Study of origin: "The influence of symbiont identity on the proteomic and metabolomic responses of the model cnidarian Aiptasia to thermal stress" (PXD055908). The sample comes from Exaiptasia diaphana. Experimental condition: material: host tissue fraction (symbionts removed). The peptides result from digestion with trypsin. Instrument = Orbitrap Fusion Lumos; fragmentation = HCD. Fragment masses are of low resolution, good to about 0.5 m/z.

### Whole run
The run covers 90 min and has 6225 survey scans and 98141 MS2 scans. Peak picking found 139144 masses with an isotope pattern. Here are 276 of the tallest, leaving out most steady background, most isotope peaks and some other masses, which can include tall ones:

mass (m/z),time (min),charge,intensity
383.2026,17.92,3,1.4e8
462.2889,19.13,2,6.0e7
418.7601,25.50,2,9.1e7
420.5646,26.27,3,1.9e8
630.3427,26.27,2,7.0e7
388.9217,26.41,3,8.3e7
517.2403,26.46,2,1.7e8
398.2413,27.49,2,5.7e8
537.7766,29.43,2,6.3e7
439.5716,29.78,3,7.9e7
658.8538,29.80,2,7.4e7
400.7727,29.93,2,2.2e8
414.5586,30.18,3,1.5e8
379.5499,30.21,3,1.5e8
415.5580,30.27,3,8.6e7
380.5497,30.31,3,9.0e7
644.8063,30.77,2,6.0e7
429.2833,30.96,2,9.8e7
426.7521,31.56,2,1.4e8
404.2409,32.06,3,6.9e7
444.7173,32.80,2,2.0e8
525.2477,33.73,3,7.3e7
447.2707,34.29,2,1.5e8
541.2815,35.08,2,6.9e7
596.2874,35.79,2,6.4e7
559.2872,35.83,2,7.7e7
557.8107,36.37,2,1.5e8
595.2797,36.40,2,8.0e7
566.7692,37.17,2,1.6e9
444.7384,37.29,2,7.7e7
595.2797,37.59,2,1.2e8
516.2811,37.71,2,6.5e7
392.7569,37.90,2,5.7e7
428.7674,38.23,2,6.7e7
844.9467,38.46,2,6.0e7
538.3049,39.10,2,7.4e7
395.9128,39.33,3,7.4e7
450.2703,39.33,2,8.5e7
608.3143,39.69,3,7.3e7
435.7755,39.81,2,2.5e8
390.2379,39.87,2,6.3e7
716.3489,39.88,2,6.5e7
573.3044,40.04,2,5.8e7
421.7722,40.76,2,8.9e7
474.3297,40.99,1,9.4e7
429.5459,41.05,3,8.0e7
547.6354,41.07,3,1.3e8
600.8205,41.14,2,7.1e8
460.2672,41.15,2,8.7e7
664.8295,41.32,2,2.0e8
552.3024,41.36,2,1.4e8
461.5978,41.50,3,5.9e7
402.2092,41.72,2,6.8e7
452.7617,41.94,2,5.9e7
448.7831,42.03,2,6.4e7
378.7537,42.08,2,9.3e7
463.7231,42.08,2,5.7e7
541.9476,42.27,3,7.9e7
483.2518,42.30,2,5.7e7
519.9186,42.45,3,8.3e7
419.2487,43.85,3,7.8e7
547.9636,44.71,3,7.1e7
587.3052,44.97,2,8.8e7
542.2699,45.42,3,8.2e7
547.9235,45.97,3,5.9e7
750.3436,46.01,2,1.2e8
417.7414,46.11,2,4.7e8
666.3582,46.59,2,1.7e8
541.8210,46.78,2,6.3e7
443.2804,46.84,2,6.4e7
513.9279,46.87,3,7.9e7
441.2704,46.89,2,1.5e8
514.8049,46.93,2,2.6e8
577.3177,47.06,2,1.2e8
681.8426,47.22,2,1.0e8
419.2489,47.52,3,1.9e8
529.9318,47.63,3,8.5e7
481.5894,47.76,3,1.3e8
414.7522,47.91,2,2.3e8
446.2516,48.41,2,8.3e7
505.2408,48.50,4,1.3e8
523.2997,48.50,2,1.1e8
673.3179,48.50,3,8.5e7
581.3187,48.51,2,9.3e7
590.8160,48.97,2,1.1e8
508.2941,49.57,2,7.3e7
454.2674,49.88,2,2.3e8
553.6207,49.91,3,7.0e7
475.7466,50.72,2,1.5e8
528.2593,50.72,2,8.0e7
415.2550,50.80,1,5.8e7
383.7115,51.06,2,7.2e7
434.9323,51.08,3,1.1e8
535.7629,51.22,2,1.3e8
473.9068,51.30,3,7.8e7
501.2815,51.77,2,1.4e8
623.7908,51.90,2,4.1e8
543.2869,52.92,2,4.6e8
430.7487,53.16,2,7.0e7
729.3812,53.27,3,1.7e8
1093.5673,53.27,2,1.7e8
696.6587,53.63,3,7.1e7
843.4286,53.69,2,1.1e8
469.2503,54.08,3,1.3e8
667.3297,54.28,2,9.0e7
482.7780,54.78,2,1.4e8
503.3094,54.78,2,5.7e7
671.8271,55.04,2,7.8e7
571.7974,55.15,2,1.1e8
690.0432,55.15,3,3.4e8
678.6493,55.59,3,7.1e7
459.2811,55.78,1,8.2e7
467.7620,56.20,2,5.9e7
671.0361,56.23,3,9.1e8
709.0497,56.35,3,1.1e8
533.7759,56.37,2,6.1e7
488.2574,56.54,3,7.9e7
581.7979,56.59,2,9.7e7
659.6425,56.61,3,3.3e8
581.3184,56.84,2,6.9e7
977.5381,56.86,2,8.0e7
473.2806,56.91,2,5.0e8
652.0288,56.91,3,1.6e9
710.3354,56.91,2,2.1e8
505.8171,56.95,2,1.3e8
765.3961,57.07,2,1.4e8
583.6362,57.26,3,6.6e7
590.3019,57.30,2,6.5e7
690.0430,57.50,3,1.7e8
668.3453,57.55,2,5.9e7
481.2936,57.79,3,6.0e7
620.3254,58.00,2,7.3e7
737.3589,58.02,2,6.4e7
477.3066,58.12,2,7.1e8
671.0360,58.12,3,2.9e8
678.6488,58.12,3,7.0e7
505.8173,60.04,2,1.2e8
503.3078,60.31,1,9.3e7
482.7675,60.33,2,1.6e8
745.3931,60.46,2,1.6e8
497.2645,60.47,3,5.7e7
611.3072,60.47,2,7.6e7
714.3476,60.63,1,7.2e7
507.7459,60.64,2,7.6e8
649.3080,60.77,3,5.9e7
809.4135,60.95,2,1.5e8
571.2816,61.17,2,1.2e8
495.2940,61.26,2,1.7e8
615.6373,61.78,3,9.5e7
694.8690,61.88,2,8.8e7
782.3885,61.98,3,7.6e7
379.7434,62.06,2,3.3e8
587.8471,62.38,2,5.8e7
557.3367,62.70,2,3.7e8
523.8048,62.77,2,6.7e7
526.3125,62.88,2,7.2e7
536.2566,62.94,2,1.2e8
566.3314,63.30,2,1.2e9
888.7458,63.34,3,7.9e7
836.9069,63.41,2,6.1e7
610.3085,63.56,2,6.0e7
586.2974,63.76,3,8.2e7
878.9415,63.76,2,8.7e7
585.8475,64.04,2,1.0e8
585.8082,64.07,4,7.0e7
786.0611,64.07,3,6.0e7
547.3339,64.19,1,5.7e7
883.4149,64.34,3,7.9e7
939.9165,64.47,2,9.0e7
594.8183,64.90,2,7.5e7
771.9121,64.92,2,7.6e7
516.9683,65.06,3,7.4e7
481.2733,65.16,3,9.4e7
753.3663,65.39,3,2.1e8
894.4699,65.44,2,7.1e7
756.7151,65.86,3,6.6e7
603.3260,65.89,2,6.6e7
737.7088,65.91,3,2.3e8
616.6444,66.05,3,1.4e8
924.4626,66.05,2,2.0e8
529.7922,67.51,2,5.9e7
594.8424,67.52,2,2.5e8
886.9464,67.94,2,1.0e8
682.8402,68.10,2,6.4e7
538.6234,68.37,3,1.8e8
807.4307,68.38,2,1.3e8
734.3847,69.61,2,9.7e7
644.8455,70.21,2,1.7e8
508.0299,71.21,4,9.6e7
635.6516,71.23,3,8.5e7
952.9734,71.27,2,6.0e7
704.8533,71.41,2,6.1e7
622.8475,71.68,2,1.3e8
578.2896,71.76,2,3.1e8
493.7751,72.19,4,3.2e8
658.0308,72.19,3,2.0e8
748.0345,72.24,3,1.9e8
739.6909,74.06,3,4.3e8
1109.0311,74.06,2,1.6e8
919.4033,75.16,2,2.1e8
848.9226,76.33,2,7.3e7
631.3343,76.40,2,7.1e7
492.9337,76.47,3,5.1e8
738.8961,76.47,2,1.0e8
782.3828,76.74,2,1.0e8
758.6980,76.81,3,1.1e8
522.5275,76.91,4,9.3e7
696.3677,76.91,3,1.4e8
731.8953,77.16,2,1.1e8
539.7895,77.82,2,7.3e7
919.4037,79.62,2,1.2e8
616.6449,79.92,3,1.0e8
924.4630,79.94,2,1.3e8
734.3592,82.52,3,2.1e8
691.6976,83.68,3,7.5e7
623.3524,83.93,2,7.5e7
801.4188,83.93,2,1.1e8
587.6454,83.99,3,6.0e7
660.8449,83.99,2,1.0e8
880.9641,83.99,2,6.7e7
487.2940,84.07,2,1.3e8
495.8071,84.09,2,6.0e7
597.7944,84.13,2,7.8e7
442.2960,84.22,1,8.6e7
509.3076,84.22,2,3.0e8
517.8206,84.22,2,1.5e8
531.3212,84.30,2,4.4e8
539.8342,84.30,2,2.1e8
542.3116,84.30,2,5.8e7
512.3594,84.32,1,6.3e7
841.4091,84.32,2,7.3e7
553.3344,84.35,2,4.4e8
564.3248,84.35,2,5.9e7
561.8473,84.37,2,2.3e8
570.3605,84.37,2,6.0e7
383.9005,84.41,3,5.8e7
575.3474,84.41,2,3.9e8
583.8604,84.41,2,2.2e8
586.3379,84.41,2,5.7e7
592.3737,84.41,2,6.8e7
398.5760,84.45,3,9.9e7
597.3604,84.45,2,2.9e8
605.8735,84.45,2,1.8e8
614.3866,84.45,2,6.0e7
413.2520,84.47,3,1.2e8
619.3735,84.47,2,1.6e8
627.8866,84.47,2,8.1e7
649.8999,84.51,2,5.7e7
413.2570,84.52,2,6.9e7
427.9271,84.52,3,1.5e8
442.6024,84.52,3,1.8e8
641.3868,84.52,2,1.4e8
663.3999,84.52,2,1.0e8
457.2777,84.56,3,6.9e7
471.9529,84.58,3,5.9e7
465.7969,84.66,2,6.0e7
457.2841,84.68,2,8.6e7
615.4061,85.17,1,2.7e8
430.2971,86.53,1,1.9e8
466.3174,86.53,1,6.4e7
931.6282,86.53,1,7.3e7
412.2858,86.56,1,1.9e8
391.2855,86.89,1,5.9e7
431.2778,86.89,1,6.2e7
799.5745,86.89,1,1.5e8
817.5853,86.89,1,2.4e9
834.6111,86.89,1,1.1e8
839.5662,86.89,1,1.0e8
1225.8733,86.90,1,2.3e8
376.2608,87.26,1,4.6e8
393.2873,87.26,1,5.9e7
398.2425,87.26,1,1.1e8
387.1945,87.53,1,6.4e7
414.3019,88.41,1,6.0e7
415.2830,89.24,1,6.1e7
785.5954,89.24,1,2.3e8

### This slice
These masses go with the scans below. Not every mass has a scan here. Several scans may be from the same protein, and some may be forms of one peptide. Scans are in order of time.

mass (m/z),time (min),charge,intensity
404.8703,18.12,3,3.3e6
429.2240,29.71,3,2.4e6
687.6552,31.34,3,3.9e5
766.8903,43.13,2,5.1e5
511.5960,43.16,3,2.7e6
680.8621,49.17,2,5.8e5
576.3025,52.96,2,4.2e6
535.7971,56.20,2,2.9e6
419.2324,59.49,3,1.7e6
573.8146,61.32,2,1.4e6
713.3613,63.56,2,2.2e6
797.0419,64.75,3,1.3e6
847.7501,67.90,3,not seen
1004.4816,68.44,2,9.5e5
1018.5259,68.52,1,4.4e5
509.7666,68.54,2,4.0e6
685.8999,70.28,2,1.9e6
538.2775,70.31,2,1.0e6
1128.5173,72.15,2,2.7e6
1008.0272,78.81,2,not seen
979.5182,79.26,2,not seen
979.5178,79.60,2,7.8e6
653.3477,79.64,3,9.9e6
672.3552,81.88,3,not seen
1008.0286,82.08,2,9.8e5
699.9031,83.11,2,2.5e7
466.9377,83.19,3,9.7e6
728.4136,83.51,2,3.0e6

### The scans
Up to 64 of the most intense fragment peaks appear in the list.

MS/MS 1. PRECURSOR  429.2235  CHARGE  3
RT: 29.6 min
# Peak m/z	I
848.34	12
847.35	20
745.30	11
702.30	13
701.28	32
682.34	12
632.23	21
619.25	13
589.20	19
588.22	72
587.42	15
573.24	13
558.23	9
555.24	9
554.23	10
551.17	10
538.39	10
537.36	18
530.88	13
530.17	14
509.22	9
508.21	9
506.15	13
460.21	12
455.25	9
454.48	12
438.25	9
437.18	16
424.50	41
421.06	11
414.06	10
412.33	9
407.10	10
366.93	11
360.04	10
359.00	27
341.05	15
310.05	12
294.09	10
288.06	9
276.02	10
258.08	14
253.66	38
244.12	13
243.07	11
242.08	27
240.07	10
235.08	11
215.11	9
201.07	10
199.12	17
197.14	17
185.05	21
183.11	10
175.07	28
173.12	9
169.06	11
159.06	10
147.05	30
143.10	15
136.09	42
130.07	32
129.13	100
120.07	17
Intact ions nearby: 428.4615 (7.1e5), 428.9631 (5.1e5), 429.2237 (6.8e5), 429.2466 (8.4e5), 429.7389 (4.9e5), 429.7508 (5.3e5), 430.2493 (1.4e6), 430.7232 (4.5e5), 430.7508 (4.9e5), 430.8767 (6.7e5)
Peaks accounted for: 147.05 (y1), 276.02 (y2), 554.23 (y4), 294.09 (b2), 253.66 (b4++), 619.25 (b5), 366.93 (b6++), 847.35 (b7), 424.50 (b7++), 129.13 (y1-H2O), 506.15 (b4 or b8++), 136.09 (imm Y), 848.34 (b7 13C)
Top hit: HRPDLIDYEK, almost certain, 99%

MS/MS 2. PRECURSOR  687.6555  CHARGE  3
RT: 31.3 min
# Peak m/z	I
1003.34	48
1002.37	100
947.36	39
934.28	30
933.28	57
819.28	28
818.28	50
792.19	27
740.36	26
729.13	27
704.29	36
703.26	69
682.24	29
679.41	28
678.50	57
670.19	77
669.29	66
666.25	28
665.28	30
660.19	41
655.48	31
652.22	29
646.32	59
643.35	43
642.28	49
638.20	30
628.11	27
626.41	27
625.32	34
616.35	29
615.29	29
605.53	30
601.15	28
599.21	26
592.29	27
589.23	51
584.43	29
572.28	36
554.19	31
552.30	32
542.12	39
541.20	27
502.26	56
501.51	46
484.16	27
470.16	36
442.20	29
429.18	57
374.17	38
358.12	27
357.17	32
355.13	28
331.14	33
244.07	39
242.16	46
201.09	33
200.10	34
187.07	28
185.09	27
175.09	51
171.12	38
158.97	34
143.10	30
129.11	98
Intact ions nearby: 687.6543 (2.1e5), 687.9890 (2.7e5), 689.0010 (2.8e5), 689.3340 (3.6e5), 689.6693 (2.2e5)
Peaks accounted for: 175.09 (y1), 374.17 (y3), 502.26 (y4), 589.23 (y5), 646.32 (y6), 703.26 (y7), 818.28 (y8), 933.28 (y9), 242.16 (b2), 171.12 (b3++), 625.32 (b6), 740.36 (b7), 484.16 (y4-H2O), 652.22 (y13-H2O++), 704.29 (y7 13C), 819.28 (y8 13C), 934.28 (y9 13C)
Top hit: LKVNVADSDGEDDGGSQAQR, almost certain, 99%

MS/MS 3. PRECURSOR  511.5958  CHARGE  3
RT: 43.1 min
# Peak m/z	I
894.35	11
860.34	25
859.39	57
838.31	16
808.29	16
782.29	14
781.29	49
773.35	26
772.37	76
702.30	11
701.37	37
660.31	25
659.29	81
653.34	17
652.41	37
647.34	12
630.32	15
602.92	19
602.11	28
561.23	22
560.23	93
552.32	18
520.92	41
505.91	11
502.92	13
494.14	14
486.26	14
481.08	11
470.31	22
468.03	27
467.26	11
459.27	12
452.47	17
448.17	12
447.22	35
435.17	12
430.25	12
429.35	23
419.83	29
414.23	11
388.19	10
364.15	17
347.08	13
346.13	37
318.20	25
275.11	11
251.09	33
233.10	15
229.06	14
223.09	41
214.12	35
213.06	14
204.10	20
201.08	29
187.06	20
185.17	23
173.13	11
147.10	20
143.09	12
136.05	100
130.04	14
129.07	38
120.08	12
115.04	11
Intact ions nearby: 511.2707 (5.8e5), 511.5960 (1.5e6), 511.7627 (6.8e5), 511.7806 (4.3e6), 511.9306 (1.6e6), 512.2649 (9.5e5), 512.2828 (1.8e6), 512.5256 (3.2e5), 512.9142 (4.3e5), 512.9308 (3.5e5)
Peaks accounted for: 147.10 (y1), 204.10 (y2), 275.11 (y3), 388.19 (y4), 630.32 (y6), 701.37 (y7), 838.31 (y8), 419.83 (y8++), 470.31 (y9++), 520.92 (y10++), 115.04 (b2), 229.06 (b3), 452.47 (b9++), 129.07 (y1-H2O), 201.08 (a3), 505.91 (p-H2O+++), 136.05 (imm Y), 702.30 (y7 13C)
Top hit: GGNTYTTHALELAGK, almost certain, 99%

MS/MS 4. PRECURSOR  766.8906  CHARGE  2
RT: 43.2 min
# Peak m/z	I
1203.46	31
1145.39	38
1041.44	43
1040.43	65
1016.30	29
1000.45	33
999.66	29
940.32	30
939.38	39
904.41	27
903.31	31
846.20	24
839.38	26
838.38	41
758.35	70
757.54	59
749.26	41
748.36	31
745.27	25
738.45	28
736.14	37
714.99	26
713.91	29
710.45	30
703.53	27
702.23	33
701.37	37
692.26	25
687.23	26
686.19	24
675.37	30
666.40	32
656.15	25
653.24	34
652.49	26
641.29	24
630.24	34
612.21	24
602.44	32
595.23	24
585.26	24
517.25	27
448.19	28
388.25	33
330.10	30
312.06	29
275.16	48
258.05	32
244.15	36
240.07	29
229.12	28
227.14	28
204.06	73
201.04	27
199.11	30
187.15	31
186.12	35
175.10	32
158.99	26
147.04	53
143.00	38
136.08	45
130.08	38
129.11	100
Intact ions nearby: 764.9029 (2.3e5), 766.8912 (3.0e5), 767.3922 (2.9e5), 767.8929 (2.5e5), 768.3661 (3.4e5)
Same neutral mass as scan 3, in a different charge state and at about the same time. Recurring here: that scan's b3, y1, y2, y3, y4, y6, y7 and y8.
Peaks accounted for: 147.04 (y1), 204.06 (y2), 275.16 (y3), 388.25 (y4), 517.25 (y5), 630.24 (y6), 701.37 (y7), 838.38 (y8), 939.38 (y9), 1040.43 (y10), 1203.46 (y11), 602.44 (y11++), 738.45 (y14++), 229.12 (b3), 330.10 (b4), 903.31 (b9), 1016.30 (b10), 1145.39 (b11), 129.11 (y1-H2O), 186.12 (y2-H2O), 612.21 (y6-H2O), 312.06 (b4-H2O), 201.04 (a3), 757.54 (p-H2O++), 136.08 (imm Y), 839.38 (y8 13C), 1041.44 (y10 13C)
Top hit: GGNTYTTHALELAGK, almost certain, 99%

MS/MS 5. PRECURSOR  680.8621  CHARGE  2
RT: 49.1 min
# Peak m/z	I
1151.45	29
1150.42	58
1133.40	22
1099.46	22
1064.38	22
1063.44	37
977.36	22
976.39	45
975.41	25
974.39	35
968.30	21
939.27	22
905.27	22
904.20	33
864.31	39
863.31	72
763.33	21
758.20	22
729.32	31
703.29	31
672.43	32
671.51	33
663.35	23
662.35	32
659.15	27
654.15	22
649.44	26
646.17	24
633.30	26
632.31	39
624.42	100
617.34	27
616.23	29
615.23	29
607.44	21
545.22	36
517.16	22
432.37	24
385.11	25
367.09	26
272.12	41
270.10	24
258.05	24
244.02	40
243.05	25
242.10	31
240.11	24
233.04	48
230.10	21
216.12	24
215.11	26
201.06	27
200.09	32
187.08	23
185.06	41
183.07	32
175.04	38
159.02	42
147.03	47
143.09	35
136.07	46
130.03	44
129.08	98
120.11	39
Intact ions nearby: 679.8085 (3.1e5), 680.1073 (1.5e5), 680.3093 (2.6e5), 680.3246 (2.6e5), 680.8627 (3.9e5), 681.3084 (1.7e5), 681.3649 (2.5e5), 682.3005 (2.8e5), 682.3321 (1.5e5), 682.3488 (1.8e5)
Peaks accounted for: 147.03 (y1), 545.22 (y5), 632.31 (y6), 703.29 (y7), 863.31 (y8), 432.37 (y8++), 976.39 (y9), 1063.44 (y10), 1150.42 (y11), 624.42 (y12++), 385.11 (b4), 729.32 (b7), 129.08 (y1-H2O), 242.10 (y2-H2O), 367.09 (b4-H2O), 183.07 (a2), 270.10 (a3), 615.23 (y6-NH3 or y12-H2O++), 671.51 (p-H2O++), 864.31 (y8 13C), 977.36 (y9 13C), 1064.38 (y10 13C), 1151.45 (y11 13C)
Top hit: LPSSIC[Carbamidomethyl]ASPTSLK, almost certain, 99%

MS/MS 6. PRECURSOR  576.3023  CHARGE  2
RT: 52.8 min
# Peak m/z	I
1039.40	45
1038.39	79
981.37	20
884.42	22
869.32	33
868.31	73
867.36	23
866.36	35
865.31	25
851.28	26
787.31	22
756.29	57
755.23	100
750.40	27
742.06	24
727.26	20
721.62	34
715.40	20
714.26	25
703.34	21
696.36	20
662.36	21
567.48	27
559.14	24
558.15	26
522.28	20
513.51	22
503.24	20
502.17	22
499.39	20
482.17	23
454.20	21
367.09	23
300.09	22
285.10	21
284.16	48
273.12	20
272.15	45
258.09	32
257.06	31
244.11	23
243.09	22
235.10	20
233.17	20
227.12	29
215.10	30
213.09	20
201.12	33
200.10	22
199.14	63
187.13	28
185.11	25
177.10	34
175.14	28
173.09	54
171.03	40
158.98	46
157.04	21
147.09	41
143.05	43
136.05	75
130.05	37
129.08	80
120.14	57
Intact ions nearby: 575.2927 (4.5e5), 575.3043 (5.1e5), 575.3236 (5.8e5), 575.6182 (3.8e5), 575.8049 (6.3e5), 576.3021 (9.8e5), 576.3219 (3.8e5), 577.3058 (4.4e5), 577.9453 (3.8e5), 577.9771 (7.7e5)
Peaks accounted for: 147.09 (y1), 367.09 (y3), 482.17 (y4), 755.23 (y6), 868.31 (y7), 981.37 (y8), 1038.39 (y9), 171.03 (b2), 284.16 (b3), 129.08 (y1-H2O), 187.13 (y2-NH3), 851.28 (y7-NH3), 143.05 (a2), 567.48 (p-H2O++), 136.05 (imm Y), 756.29 (y6 13C), 869.32 (y7 13C), 1039.40 (y9 13C)
Top hit: IGLLSE[Carbamidomethyl]DYGK, about even, 60%; else IGLLSED[Carbamidomethyl]YGK, less likely, 10%
The site of the modification is ambiguous.

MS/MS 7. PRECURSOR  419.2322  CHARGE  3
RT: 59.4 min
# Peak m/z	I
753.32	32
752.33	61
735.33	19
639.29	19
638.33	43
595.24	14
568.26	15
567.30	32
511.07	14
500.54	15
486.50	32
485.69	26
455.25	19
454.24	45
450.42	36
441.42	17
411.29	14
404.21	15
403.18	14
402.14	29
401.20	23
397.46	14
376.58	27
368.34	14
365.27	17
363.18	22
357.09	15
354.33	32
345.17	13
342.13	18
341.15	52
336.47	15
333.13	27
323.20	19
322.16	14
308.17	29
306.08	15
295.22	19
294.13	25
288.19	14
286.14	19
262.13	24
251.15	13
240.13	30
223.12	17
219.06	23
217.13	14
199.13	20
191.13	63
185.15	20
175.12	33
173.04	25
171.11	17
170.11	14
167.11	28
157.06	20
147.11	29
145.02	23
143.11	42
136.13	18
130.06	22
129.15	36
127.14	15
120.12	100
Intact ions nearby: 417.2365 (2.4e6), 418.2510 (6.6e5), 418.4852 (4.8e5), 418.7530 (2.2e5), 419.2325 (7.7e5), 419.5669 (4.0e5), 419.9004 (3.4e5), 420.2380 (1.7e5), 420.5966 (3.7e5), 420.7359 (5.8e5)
Peaks accounted for: 147.11 (y1), 341.15 (y2), 454.24 (y3), 567.30 (y4), 638.33 (y5), 752.33 (y6), 450.42 (y7++), 485.69 (y8++), 173.04 (b2), 286.14 (b3), 357.09 (b4), 345.17 (b7++), 129.15 (y1-H2O), 145.02 (a2), 120.12 (imm F), 568.26 (y4 13C), 639.29 (y5 13C), 753.32 (y6 13C)
Top hit: DGLAFNAIIH[Carbamidomethyl]K, highly likely, 90%

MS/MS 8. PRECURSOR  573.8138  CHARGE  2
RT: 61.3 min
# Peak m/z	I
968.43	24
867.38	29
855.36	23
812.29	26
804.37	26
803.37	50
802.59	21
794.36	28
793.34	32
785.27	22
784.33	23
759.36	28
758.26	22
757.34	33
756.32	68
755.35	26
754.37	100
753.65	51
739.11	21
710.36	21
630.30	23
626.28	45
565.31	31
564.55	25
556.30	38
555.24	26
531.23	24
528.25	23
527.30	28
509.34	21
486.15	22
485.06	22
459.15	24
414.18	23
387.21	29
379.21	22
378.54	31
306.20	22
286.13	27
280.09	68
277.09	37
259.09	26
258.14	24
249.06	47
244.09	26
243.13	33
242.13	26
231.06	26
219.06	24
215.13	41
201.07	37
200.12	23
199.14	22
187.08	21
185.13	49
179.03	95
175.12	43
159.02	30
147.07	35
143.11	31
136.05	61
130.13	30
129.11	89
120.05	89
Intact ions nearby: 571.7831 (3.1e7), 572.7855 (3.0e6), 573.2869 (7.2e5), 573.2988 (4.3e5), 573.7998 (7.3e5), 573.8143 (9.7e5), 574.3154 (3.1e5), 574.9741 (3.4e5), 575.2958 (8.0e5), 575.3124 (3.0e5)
Peaks accounted for: 179.03 (y1), 280.09 (y2), 242.13 (b2), 414.18 (b4), 527.30 (b5), 626.28 (b6), 754.37 (b7), 867.38 (b8), 968.43 (b9), 509.34 (b5-H2O), 755.35 (b7 13C)
Top hit: KLGDIVQLTC[Carbamidomethyl], almost certain, 99%

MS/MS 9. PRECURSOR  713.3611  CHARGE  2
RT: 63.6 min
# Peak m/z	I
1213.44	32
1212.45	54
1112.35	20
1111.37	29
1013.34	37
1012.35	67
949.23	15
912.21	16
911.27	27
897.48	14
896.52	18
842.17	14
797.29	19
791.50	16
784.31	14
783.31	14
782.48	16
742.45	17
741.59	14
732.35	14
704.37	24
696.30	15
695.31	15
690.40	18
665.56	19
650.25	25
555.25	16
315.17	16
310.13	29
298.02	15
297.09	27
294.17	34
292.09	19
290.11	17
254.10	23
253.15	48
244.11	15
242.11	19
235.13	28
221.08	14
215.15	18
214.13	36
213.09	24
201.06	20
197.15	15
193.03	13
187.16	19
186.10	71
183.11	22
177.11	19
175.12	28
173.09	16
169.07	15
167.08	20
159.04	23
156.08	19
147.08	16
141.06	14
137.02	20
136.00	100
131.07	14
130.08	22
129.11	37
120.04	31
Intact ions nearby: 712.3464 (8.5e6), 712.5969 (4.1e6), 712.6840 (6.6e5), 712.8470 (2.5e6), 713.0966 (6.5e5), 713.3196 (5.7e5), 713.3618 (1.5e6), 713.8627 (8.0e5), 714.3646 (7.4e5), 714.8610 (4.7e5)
Peaks accounted for: 175.12 (y1), 650.25 (y5), 797.29 (y6), 911.27 (y7), 1012.35 (y8), 1111.37 (y9), 1212.45 (y10), 214.13 (b2), 315.17 (b3), 297.09 (b3-H2O), 186.10 (a2), 704.37 (p-H2O++), 120.04 (imm F), 159.04 (imm W), 912.21 (y7 13C), 1013.34 (y8 13C), 1112.35 (y9 13C), 1213.44 (y10 13C)
Top hit: NVTVTNFTTSWR, almost certain, 99%

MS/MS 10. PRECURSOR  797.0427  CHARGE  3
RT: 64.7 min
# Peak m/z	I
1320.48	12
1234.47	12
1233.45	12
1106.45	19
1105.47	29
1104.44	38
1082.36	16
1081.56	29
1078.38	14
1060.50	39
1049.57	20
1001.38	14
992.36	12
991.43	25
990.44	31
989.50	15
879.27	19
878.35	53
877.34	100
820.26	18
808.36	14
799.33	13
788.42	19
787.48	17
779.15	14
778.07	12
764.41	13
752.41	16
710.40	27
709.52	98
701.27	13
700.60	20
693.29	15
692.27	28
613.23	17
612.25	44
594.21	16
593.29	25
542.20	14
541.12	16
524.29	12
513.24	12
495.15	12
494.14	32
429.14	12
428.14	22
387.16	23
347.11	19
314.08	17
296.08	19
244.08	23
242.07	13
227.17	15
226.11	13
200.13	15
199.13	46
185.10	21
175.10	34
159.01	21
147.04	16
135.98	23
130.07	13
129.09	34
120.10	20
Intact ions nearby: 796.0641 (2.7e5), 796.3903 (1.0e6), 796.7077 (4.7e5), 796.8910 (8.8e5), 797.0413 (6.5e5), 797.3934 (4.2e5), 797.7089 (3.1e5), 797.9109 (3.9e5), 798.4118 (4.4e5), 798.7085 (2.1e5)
Peaks accounted for: none made
Top hit: no peptide assigned

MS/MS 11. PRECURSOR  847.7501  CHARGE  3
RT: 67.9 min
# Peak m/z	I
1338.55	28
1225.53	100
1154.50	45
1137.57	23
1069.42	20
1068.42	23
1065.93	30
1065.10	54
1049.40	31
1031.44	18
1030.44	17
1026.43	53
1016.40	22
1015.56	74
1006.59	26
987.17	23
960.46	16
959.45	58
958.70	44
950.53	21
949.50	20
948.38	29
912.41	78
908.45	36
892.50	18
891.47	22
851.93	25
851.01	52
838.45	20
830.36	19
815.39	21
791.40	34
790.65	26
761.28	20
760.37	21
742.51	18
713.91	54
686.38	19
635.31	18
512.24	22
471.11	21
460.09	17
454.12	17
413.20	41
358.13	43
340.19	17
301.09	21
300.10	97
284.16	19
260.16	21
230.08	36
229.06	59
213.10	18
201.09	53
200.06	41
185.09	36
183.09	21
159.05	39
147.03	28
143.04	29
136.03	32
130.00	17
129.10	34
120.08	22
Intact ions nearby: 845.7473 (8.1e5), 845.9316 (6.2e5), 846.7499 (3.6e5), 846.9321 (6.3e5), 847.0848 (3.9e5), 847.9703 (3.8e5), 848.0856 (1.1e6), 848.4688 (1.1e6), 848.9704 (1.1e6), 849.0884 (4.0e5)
Peaks accounted for: 147.03 (y1), 260.16 (y2), 891.47 (y7), 948.38 (y8), 1049.40 (y9), 635.31 (y11++), 851.01 (y16++), 908.45 (y17++), 958.70 (y18++), 1015.56 (y19++), 1065.10 (y20++), 229.06 (b2), 300.10 (b3), 413.20 (b4), 512.24 (b5), 129.10 (y1-H2O), 1031.44 (y9-H2O), 1006.59 (y19-H2O++), 201.09 (a2), 136.03 (imm Y), 949.50 (y8 13C)
Top hit: DIAIVLTDGGSDDGYTGPNKEYIK, almost certain, 99%

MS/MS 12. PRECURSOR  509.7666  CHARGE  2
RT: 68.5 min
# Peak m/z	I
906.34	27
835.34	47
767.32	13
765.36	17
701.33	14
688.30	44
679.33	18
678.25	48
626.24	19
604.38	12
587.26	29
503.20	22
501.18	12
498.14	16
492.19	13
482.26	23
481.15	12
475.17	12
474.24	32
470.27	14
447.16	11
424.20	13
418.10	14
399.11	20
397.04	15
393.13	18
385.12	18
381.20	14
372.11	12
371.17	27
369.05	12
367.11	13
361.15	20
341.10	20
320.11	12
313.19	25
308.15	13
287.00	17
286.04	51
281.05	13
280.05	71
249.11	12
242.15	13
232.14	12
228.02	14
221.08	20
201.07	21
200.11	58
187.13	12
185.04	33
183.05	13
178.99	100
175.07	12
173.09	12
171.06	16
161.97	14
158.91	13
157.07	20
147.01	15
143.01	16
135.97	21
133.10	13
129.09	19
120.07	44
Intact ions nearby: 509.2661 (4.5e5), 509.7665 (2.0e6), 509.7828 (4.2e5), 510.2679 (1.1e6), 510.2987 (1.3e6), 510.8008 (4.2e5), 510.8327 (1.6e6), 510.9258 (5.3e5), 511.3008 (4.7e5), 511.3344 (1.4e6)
Relative to scan 8, the neutral mass is about 128.09 Da lighter. Recurring here: that scan's y1 and y2. Shifted by that mass: that scan's b4 to 286.04 (b3 here), b5 to 399.11 (b4 here), b6 to 498.14 (b5 here), b7 to 626.24 (b6 here).
Peaks accounted for: 178.99 (y1), 280.05 (y2), 393.13 (y3), 171.06 (b2), 286.04 (b3), 399.11 (b4), 498.14 (b5), 626.24 (b6), 381.20 (b4-H2O), 143.01 (a2)
Top hit: LGDIVQLTC[Carbamidomethyl], almost certain, 99%

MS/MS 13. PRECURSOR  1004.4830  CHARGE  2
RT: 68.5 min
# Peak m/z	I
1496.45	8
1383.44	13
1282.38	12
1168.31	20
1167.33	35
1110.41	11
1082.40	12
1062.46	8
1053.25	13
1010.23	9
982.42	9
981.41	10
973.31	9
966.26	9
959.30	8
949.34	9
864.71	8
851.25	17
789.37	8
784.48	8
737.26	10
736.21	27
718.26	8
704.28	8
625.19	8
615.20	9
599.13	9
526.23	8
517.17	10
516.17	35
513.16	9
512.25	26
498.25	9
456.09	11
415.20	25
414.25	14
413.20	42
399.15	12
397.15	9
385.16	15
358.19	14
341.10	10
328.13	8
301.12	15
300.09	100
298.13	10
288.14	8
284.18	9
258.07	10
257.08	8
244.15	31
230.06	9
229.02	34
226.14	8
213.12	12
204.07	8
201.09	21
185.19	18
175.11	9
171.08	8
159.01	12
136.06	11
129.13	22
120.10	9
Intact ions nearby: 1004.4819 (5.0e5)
Against scan 11, the neutral mass is about 533.28 Da lighter. The peaks in common include scan 11's b2, b3, b4 and b5. Shifted by that mass: scan 11's y7 to 358.19 (y3 here), y8 to 415.20 (y4 here), y9 to 516.17 (y5 here).
Peaks accounted for: 358.19 (y3), 415.20 (y4), 516.17 (y5), 736.21 (y7), 851.25 (y8), 966.26 (y9), 1053.25 (y10), 1110.41 (y11), 1167.33 (y12), 1282.38 (y13), 1383.44 (y14), 1496.45 (y15), 229.02 (b2), 300.09 (b3), 413.20 (b4), 512.25 (b5), 625.19 (b6), 341.10 (y3-NH3), 397.15 (y4-H2O), 498.25 (y5-H2O), 718.26 (y7-H2O), 949.34 (y9-NH3), 789.37 (y16-H2O++), 201.09 (a2), 385.16 (a4), 136.06 (imm Y), 414.25 (b4 13C), 513.16 (b5 13C), 517.17 (y5 13C), 737.26 (y7 13C), 1168.31 (y12 13C)
Top hit: DIAIVLTDGGSDDGYTGPNK, almost certain, 99%

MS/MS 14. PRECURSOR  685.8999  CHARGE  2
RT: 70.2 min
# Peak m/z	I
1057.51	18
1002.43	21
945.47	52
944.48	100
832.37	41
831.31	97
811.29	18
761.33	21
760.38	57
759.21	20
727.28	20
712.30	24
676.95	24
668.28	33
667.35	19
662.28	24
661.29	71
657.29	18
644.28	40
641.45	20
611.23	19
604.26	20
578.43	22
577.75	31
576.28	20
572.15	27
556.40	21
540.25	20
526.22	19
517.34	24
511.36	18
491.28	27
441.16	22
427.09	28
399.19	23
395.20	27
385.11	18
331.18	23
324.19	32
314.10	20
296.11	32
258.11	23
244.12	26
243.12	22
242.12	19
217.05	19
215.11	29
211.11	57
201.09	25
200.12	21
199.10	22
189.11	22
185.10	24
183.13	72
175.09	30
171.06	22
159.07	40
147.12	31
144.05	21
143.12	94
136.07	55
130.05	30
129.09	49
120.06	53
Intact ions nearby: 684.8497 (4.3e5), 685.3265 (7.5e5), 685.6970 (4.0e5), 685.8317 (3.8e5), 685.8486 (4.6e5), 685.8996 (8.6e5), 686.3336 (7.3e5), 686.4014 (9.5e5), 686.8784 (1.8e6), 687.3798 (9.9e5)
Peaks accounted for: 147.12 (y1), 491.28 (y5), 604.26 (y6), 661.29 (y7), 331.18 (y7++), 760.38 (y8), 831.31 (y9), 944.48 (y10), 1057.51 (y11), 577.75 (y12++), 217.05 (b2), 314.10 (b3), 427.09 (b4), 540.25 (b5), 611.23 (b6), 129.09 (y1-H2O), 242.12 (y2-H2O), 243.12 (y2-NH3), 296.11 (b3-H2O), 189.11 (a2), 399.19 (a4), 676.95 (p-H2O++), 662.28 (y7 13C), 761.33 (y8 13C), 832.37 (y9 13C), 945.47 (y10 13C)
Top hit: DTPIIAVGIGSSIK, almost certain, 99%

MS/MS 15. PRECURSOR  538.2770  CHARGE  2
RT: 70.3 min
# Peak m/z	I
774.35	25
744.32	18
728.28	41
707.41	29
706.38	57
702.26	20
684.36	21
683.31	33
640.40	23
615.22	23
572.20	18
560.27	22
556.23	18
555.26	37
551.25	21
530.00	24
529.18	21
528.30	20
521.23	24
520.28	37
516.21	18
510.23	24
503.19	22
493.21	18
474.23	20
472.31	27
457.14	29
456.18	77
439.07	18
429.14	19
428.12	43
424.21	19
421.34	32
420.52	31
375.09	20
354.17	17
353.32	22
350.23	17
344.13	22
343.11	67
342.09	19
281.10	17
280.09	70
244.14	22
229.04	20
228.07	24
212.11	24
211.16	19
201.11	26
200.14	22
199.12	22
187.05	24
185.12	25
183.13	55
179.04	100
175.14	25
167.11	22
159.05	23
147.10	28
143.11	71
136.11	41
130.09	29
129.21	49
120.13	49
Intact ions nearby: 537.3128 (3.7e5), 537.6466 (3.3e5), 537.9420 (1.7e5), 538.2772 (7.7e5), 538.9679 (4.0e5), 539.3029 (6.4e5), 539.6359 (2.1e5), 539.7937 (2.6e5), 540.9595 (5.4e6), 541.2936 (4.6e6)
Relative to scan 12, this peptide measures about 57.02 Da heavier. The peaks in common include that scan's y1 and y2. Moved by the same mass: that scan's b2 to 228.07, b3 to 343.11, b4 to 456.18, b5 to 555.26, b6 to 683.31.
Peaks accounted for: 179.04 (y1), 280.09 (y2), 521.23 (y4), 228.07 (b2), 343.11 (b3), 456.18 (b4), 555.26 (b5), 683.31 (b6), 375.09 (y3-H2O), 503.19 (y4-H2O), 143.11 (a1), 200.14 (a2), 529.18 (p-H2O++), 457.14 (b4 13C), 556.23 (b5 13C)
Top hit: [Carbamidomethyl]-LGDIVQLTC[Carbamidomethyl], more likely than not, 70%

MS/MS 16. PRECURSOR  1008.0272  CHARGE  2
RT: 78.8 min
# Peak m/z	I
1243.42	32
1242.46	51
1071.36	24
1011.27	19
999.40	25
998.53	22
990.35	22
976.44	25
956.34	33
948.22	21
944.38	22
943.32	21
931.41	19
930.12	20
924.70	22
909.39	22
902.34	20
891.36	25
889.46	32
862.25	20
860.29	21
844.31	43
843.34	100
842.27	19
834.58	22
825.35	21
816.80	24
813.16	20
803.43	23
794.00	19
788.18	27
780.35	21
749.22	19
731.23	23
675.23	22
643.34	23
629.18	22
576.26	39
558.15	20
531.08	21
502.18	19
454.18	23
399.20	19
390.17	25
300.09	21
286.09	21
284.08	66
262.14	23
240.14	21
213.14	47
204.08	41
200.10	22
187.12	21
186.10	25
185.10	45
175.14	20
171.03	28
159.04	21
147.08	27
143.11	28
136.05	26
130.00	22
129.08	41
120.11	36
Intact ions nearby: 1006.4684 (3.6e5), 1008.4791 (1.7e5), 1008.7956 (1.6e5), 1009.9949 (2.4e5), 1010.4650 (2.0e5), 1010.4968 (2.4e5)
Peaks accounted for: 147.08 (y1), 390.17 (y4), 576.26 (y5), 675.23 (y6), 843.34 (y8), 956.34 (y9), 1071.36 (y10), 1242.46 (y12), 213.14 (b2), 284.08 (b3), 944.38 (b9), 129.08 (y1-H2O), 558.15 (y5-H2O), 825.35 (y8-H2O), 185.10 (a2), 120.11 (imm F), 844.31 (y8 13C), 1243.42 (y12 13C)
Top hit: LVAIDNFGNDLPAVE[Carbamidomethyl]AATK, highly likely, 90%

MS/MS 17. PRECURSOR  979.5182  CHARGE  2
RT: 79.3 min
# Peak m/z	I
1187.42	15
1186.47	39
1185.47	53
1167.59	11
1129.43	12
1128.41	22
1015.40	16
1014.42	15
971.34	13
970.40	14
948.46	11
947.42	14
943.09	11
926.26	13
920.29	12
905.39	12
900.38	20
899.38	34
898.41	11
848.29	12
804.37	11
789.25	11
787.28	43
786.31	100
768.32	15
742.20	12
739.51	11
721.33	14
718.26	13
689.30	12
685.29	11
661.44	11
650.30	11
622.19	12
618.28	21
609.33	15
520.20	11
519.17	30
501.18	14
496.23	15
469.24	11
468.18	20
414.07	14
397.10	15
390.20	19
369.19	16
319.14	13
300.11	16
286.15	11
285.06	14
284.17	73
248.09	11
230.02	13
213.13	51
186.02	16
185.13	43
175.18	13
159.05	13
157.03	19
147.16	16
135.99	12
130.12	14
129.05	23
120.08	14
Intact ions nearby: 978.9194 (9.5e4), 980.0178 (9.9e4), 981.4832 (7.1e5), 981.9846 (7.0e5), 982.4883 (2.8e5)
Relative to scan 16, this peptide measures about 57.02 Da lighter. The peaks in common include scan 16's b2, b3, y1 and y4. Shifted by that mass: that scan's y5 to 519.17, y6 to 618.28, y8 to 786.31, y9 to 899.38, y10 to 1014.42.
Peaks accounted for: 147.16 (y1), 248.09 (y2), 319.14 (y3), 390.20 (y4), 519.17 (y5), 618.28 (y6), 689.30 (y7), 786.31 (y8), 899.38 (y9), 1014.42 (y10), 1128.41 (y11), 1185.47 (y12), 213.13 (b2), 284.17 (b3), 397.10 (b4), 129.05 (y1-H2O), 230.02 (y2-H2O), 501.18 (y5-H2O), 768.32 (y8-H2O), 609.33 (b6-NH3), 926.26 (b9-H2O), 185.13 (a2), 369.19 (a4), 970.40 (p-H2O++), 120.08 (imm F), 520.20 (y5 13C), 787.28 (y8 13C), 900.38 (y9 13C), 1129.43 (y11 13C), 1186.47 (y12 13C)
Top hit: LVAIDNFGNDLPAVEAATK, almost certain, 99%

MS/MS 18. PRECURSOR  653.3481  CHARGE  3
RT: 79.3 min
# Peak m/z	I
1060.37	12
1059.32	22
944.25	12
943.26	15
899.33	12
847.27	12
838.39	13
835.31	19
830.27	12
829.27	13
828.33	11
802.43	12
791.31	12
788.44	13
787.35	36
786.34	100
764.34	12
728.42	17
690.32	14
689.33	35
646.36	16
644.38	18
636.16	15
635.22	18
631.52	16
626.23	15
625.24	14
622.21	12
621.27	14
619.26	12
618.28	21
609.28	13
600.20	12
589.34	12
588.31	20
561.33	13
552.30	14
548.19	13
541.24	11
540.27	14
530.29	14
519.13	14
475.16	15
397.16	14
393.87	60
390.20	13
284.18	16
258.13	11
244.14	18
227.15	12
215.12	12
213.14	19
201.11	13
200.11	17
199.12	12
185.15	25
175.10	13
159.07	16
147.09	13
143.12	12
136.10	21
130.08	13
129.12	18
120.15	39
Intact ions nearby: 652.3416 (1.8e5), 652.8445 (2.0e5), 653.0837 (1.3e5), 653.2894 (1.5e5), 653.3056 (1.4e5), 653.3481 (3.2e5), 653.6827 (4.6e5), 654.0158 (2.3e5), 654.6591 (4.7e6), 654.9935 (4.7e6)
Same neutral mass as scan 17, in a different charge state and at about the same time. Recurring here: scan 17's b3, b4, y1, y4, y5, y6, y7 and y8.
Peaks accounted for: 147.09 (y1), 390.20 (y4), 519.13 (y5), 618.28 (y6), 689.33 (y7), 786.34 (y8), 393.87 (y8++), 838.39 (y16++), 213.14 (b2), 284.18 (b3), 397.16 (b4), 530.29 (b10++), 635.22 (b12++), 609.28 (b6-NH3), 185.15 (a2), 626.23 (b6 or b12-H2O++), 120.15 (imm F), 690.32 (y7 13C), 787.35 (y8 13C)
Top hit: LVAIDNFGNDLPAVEAATK, almost certain, 99%

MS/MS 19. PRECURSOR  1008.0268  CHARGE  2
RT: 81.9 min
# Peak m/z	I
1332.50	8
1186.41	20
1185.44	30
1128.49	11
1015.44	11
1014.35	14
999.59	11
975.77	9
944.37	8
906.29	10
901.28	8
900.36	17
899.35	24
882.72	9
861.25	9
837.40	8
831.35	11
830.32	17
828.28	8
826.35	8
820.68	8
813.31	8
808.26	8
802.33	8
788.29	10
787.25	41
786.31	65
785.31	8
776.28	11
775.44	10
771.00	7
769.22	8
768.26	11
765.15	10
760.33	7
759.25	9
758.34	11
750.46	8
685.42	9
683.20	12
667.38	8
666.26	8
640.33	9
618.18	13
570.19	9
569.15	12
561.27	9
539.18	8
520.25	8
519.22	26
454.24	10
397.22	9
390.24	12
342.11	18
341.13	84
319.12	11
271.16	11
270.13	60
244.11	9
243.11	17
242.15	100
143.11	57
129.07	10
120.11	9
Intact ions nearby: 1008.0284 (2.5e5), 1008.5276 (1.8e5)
Relative to scan 18, this peptide measures about 57.02 Da heavier. Shared peaks include scan 18's y4, y5, y6 and y8. Moved by the same mass: that scan's b2 to 270.13, b3 to 341.13, b4 to 454.24.
Peaks accounted for: 319.12 (y3), 390.24 (y4), 519.22 (y5), 618.18 (y6), 786.31 (y8), 899.35 (y9), 1014.35 (y10), 1128.49 (y11), 1185.44 (y12), 1332.50 (y13), 270.13 (b2), 341.13 (b3), 454.24 (b4), 569.15 (b5), 683.20 (b6), 830.32 (b7), 129.07 (y1-H2O), 768.26 (y8-H2O), 666.26 (b6-NH3), 813.31 (b7-NH3), 143.11 (a1), 242.15 (a2), 802.33 (a7), 120.11 (imm F), 520.25 (y5 13C), 787.25 (y8 13C), 831.35 (b7 13C), 900.36 (y9 13C), 1015.44 (y10 13C), 1186.41 (y12 13C)
Top hit: [Carbamidomethyl]-LVAIDNFGNDLPAVEAATK, more likely than not, 70%

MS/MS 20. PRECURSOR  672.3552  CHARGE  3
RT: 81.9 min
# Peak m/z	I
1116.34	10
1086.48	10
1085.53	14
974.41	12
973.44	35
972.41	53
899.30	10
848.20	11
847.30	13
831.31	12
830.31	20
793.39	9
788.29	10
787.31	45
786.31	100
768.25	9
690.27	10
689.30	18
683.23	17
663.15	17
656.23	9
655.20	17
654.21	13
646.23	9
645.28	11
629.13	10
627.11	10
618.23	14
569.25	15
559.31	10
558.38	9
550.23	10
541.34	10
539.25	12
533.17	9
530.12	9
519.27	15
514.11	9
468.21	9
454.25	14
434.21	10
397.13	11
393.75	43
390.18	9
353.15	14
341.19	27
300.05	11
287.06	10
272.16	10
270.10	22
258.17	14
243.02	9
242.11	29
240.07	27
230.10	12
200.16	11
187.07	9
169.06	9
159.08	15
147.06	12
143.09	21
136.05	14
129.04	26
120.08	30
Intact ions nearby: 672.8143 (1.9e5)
Compared with scan 18, this peptide measures about 57.02 Da heavier. Shared peaks include that scan's y1, y4, y5, y6, y7, y8 and y8++. Moved by the same mass: scan 18's b2 to 270.10, b3 to 341.19, b4 to 454.25.
Peaks accounted for: 147.06 (y1), 390.18 (y4), 519.27 (y5), 618.23 (y6), 689.30 (y7), 786.31 (y8), 393.75 (y8++), 270.10 (b2), 341.19 (b3), 454.25 (b4), 569.25 (b5), 683.23 (b6), 830.31 (b7), 129.04 (y1-H2O), 230.10 (y2-H2O), 143.09 (a1), 242.11 (a2), 120.08 (imm F), 690.27 (y7 13C), 787.31 (y8 13C), 831.31 (b7 13C)
Top hit: [Carbamidomethyl]-LVAIDNFGNDLPAVEAATK, more likely than not, 70%

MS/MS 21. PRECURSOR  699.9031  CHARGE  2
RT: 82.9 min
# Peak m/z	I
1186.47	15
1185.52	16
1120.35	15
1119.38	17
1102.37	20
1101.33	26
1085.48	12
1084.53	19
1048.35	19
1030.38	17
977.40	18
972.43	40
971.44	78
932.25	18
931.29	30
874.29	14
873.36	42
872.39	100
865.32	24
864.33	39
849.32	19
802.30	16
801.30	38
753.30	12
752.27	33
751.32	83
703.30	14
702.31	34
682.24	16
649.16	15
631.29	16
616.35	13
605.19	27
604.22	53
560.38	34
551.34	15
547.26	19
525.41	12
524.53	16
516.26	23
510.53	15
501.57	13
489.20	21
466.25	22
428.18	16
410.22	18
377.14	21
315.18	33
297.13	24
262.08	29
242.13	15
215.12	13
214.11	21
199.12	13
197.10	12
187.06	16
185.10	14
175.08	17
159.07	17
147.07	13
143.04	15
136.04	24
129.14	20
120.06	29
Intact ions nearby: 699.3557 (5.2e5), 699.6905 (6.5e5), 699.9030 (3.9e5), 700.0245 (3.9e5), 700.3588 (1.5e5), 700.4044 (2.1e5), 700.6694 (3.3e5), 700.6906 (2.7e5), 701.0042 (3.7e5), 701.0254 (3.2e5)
Peaks accounted for: 175.08 (y1), 516.26 (y4), 631.29 (y5), 702.31 (y6), 801.30 (y7), 872.39 (y8), 971.44 (y9), 1084.53 (y10), 1185.52 (y11), 214.11 (b2), 315.18 (b3), 428.18 (b4), 197.10 (b2-NH3), 297.13 (b3-H2O), 410.22 (b4-H2O), 703.30 (y6 13C), 802.30 (y7 13C), 873.36 (y8 13C), 972.43 (y9 13C), 1085.48 (y10 13C)
Top hit: VNTLVAVADELVR, almost certain, 99%

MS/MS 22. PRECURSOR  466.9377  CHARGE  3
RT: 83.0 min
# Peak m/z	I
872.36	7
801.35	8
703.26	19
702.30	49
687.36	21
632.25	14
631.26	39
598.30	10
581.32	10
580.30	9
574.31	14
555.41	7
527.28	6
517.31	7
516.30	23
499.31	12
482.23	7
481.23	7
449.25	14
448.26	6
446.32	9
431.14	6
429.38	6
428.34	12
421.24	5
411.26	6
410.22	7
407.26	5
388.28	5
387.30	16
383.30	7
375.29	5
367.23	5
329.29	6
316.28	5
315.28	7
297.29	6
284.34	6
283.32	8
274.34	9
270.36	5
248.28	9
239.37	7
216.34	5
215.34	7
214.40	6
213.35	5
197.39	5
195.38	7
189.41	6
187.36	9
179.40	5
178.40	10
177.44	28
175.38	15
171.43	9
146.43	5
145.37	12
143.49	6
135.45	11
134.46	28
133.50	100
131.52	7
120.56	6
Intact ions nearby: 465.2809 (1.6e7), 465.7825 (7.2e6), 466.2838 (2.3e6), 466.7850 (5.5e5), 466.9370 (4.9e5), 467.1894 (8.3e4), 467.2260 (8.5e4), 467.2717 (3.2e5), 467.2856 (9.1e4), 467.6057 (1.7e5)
The same neutral mass as scan 21, at another charge and at about the same time. The peaks in common include scan 21's b3, b4, y4, y5, y6, y7 and y8.
Peaks accounted for: 274.34 (y2), 387.30 (y3), 516.30 (y4), 631.26 (y5), 702.30 (y6), 801.35 (y7), 872.36 (y8), 315.28 (b3), 428.34 (b4), 527.28 (b5), 598.30 (b6), 410.22 (b4-H2O), 580.30 (b6-H2O), 499.31 (y4-NH3 or a5), 388.28 (y3 13C), 517.31 (y4 13C), 632.25 (y5 13C), 703.26 (y6 13C)
Top hit: VNTLVAVADELVR, almost certain, 99%

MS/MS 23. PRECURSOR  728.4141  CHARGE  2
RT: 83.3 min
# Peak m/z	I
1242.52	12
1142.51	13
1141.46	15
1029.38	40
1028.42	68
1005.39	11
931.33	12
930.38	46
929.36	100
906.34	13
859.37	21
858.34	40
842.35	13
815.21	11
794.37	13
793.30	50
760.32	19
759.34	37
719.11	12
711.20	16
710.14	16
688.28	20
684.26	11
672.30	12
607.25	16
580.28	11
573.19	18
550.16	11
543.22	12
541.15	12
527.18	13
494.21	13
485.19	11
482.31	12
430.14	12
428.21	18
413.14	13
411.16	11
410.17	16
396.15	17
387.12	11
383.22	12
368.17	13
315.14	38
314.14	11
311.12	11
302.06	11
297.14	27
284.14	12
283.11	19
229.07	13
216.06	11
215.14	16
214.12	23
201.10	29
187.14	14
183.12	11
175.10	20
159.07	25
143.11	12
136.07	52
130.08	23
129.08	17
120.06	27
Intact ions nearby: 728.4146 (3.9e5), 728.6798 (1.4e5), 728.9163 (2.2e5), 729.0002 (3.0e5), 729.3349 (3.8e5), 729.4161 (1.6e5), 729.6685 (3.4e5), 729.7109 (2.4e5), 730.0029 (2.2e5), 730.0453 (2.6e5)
Compared with scan 21, the neutral mass is about 57.02 Da heavier. The peaks in common include that scan's b2, b3, b4 and y1. Shifted by that mass: scan 21's y4 to 573.19, y5 to 688.28, y6 to 759.34, y7 to 858.34, y8 to 929.36.
Peaks accounted for: 175.10 (y1), 387.12 (y3), 573.19 (y4), 688.28 (y5), 759.34 (y6), 858.34 (y7), 929.36 (y8), 1028.42 (y9), 1141.46 (y10), 1242.52 (y11), 214.12 (b2), 315.14 (b3), 428.21 (b4), 527.18 (b5), 297.14 (b3-H2O), 410.17 (b4-H2O), 580.28 (b6-H2O), 760.32 (y6 13C), 859.37 (y7 13C), 930.38 (y8 13C), 1029.38 (y9 13C), 1142.51 (y10 13C)
Top hit: VNTLVAVADE[Carbamidomethyl]LVR, more likely than not, 70%; else VNTLVAVAD[Carbamidomethyl]ELVR, less likely, 5%
The site of the modification is ambiguous.

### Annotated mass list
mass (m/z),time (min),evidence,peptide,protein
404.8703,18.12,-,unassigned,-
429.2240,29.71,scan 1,HRPDLIDYEK,Spectrin beta chain (A0A913X4F3)
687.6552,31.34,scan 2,LKVNVADSDGEDDGGSQAQR,Kinesin heavy chain (A0A913WS31)
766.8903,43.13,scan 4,GGNTYTTHALELAGK,VWFA domain-containing protein (A0A913XSJ3)
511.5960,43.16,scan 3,GGNTYTTHALELAGK,VWFA domain-containing protein (A0A913XSJ3)
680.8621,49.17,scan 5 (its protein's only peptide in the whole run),LPSSIC[Carbamidomethyl]ASPTSLK,Glypican-4 (A0A913XP64) (rests on one peptide)
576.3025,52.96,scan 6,IGLLSE[Carbamidomethyl]DYGK (uncertain),"Spectrin beta chain (A0A913X4F3), if the peptide is right"
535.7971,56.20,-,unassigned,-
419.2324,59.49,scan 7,DGLAFNAIIH[Carbamidomethyl]K,Spectrin beta chain (A0A913X4F3)
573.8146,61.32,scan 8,KLGDIVQLTC[Carbamidomethyl],VWFA domain-containing protein (A0A913XSJ3)
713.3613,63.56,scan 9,NVTVTNFTTSWR,Spectrin beta chain (A0A913X4F3)
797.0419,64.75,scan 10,unassigned,-
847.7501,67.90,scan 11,DIAIVLTDGGSDDGYTGPNKEYIK,VWFA domain-containing protein (A0A913XSJ3)
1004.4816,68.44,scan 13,DIAIVLTDGGSDDGYTGPNK,VWFA domain-containing protein (A0A913XSJ3)
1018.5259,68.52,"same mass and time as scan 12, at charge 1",LGDIVQLTC[Carbamidomethyl],VWFA domain-containing protein (A0A913XSJ3)
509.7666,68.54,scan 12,LGDIVQLTC[Carbamidomethyl],VWFA domain-containing protein (A0A913XSJ3)
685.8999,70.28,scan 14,DTPIIAVGIGSSIK,VWFA domain-containing protein (A0A913XSJ3)
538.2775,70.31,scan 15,[Carbamidomethyl]-LGDIVQLTC[Carbamidomethyl] (uncertain),"VWFA domain-containing protein (A0A913XSJ3), if the peptide is right"
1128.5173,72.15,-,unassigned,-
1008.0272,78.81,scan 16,LVAIDNFGNDLPAVE[Carbamidomethyl]AATK,Spectrin beta chain (A0A913X4F3)
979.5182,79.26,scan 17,LVAIDNFGNDLPAVEAATK,Spectrin beta chain (A0A913X4F3)
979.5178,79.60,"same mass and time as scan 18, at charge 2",LVAIDNFGNDLPAVEAATK,Spectrin beta chain (A0A913X4F3)
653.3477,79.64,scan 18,LVAIDNFGNDLPAVEAATK,Spectrin beta chain (A0A913X4F3)
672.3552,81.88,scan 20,[Carbamidomethyl]-LVAIDNFGNDLPAVEAATK (uncertain),"Spectrin beta chain (A0A913X4F3), if the peptide is right"
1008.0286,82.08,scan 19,[Carbamidomethyl]-LVAIDNFGNDLPAVEAATK (uncertain),"Spectrin beta chain (A0A913X4F3), if the peptide is right"
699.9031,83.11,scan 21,VNTLVAVADELVR,Spectrin beta chain (A0A913X4F3)
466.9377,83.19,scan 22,VNTLVAVADELVR,Spectrin beta chain (A0A913X4F3)
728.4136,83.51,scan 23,VNTLVAVADE[Carbamidomethyl]LVR (uncertain),"Spectrin beta chain (A0A913X4F3), if the peptide is right"

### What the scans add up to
- Scans 1, 7, 9, 16, 17, 18, 21 and 22: 5 peptides of Spectrin beta chain (A0A913X4F3). These scans cover residues 229-261, 481-499 and 515-527 of its 2353 residues. Scans 6, 19, 20 and 23 may belong here too.
- Scans 3, 4, 8, 11, 12, 13 and 14: 6 peptides of VWFA domain-containing protein (A0A913XSJ3). These scans cover residues 202-216, 232-269 and 296-305 of its 305 residues. Scan 15 may belong here too.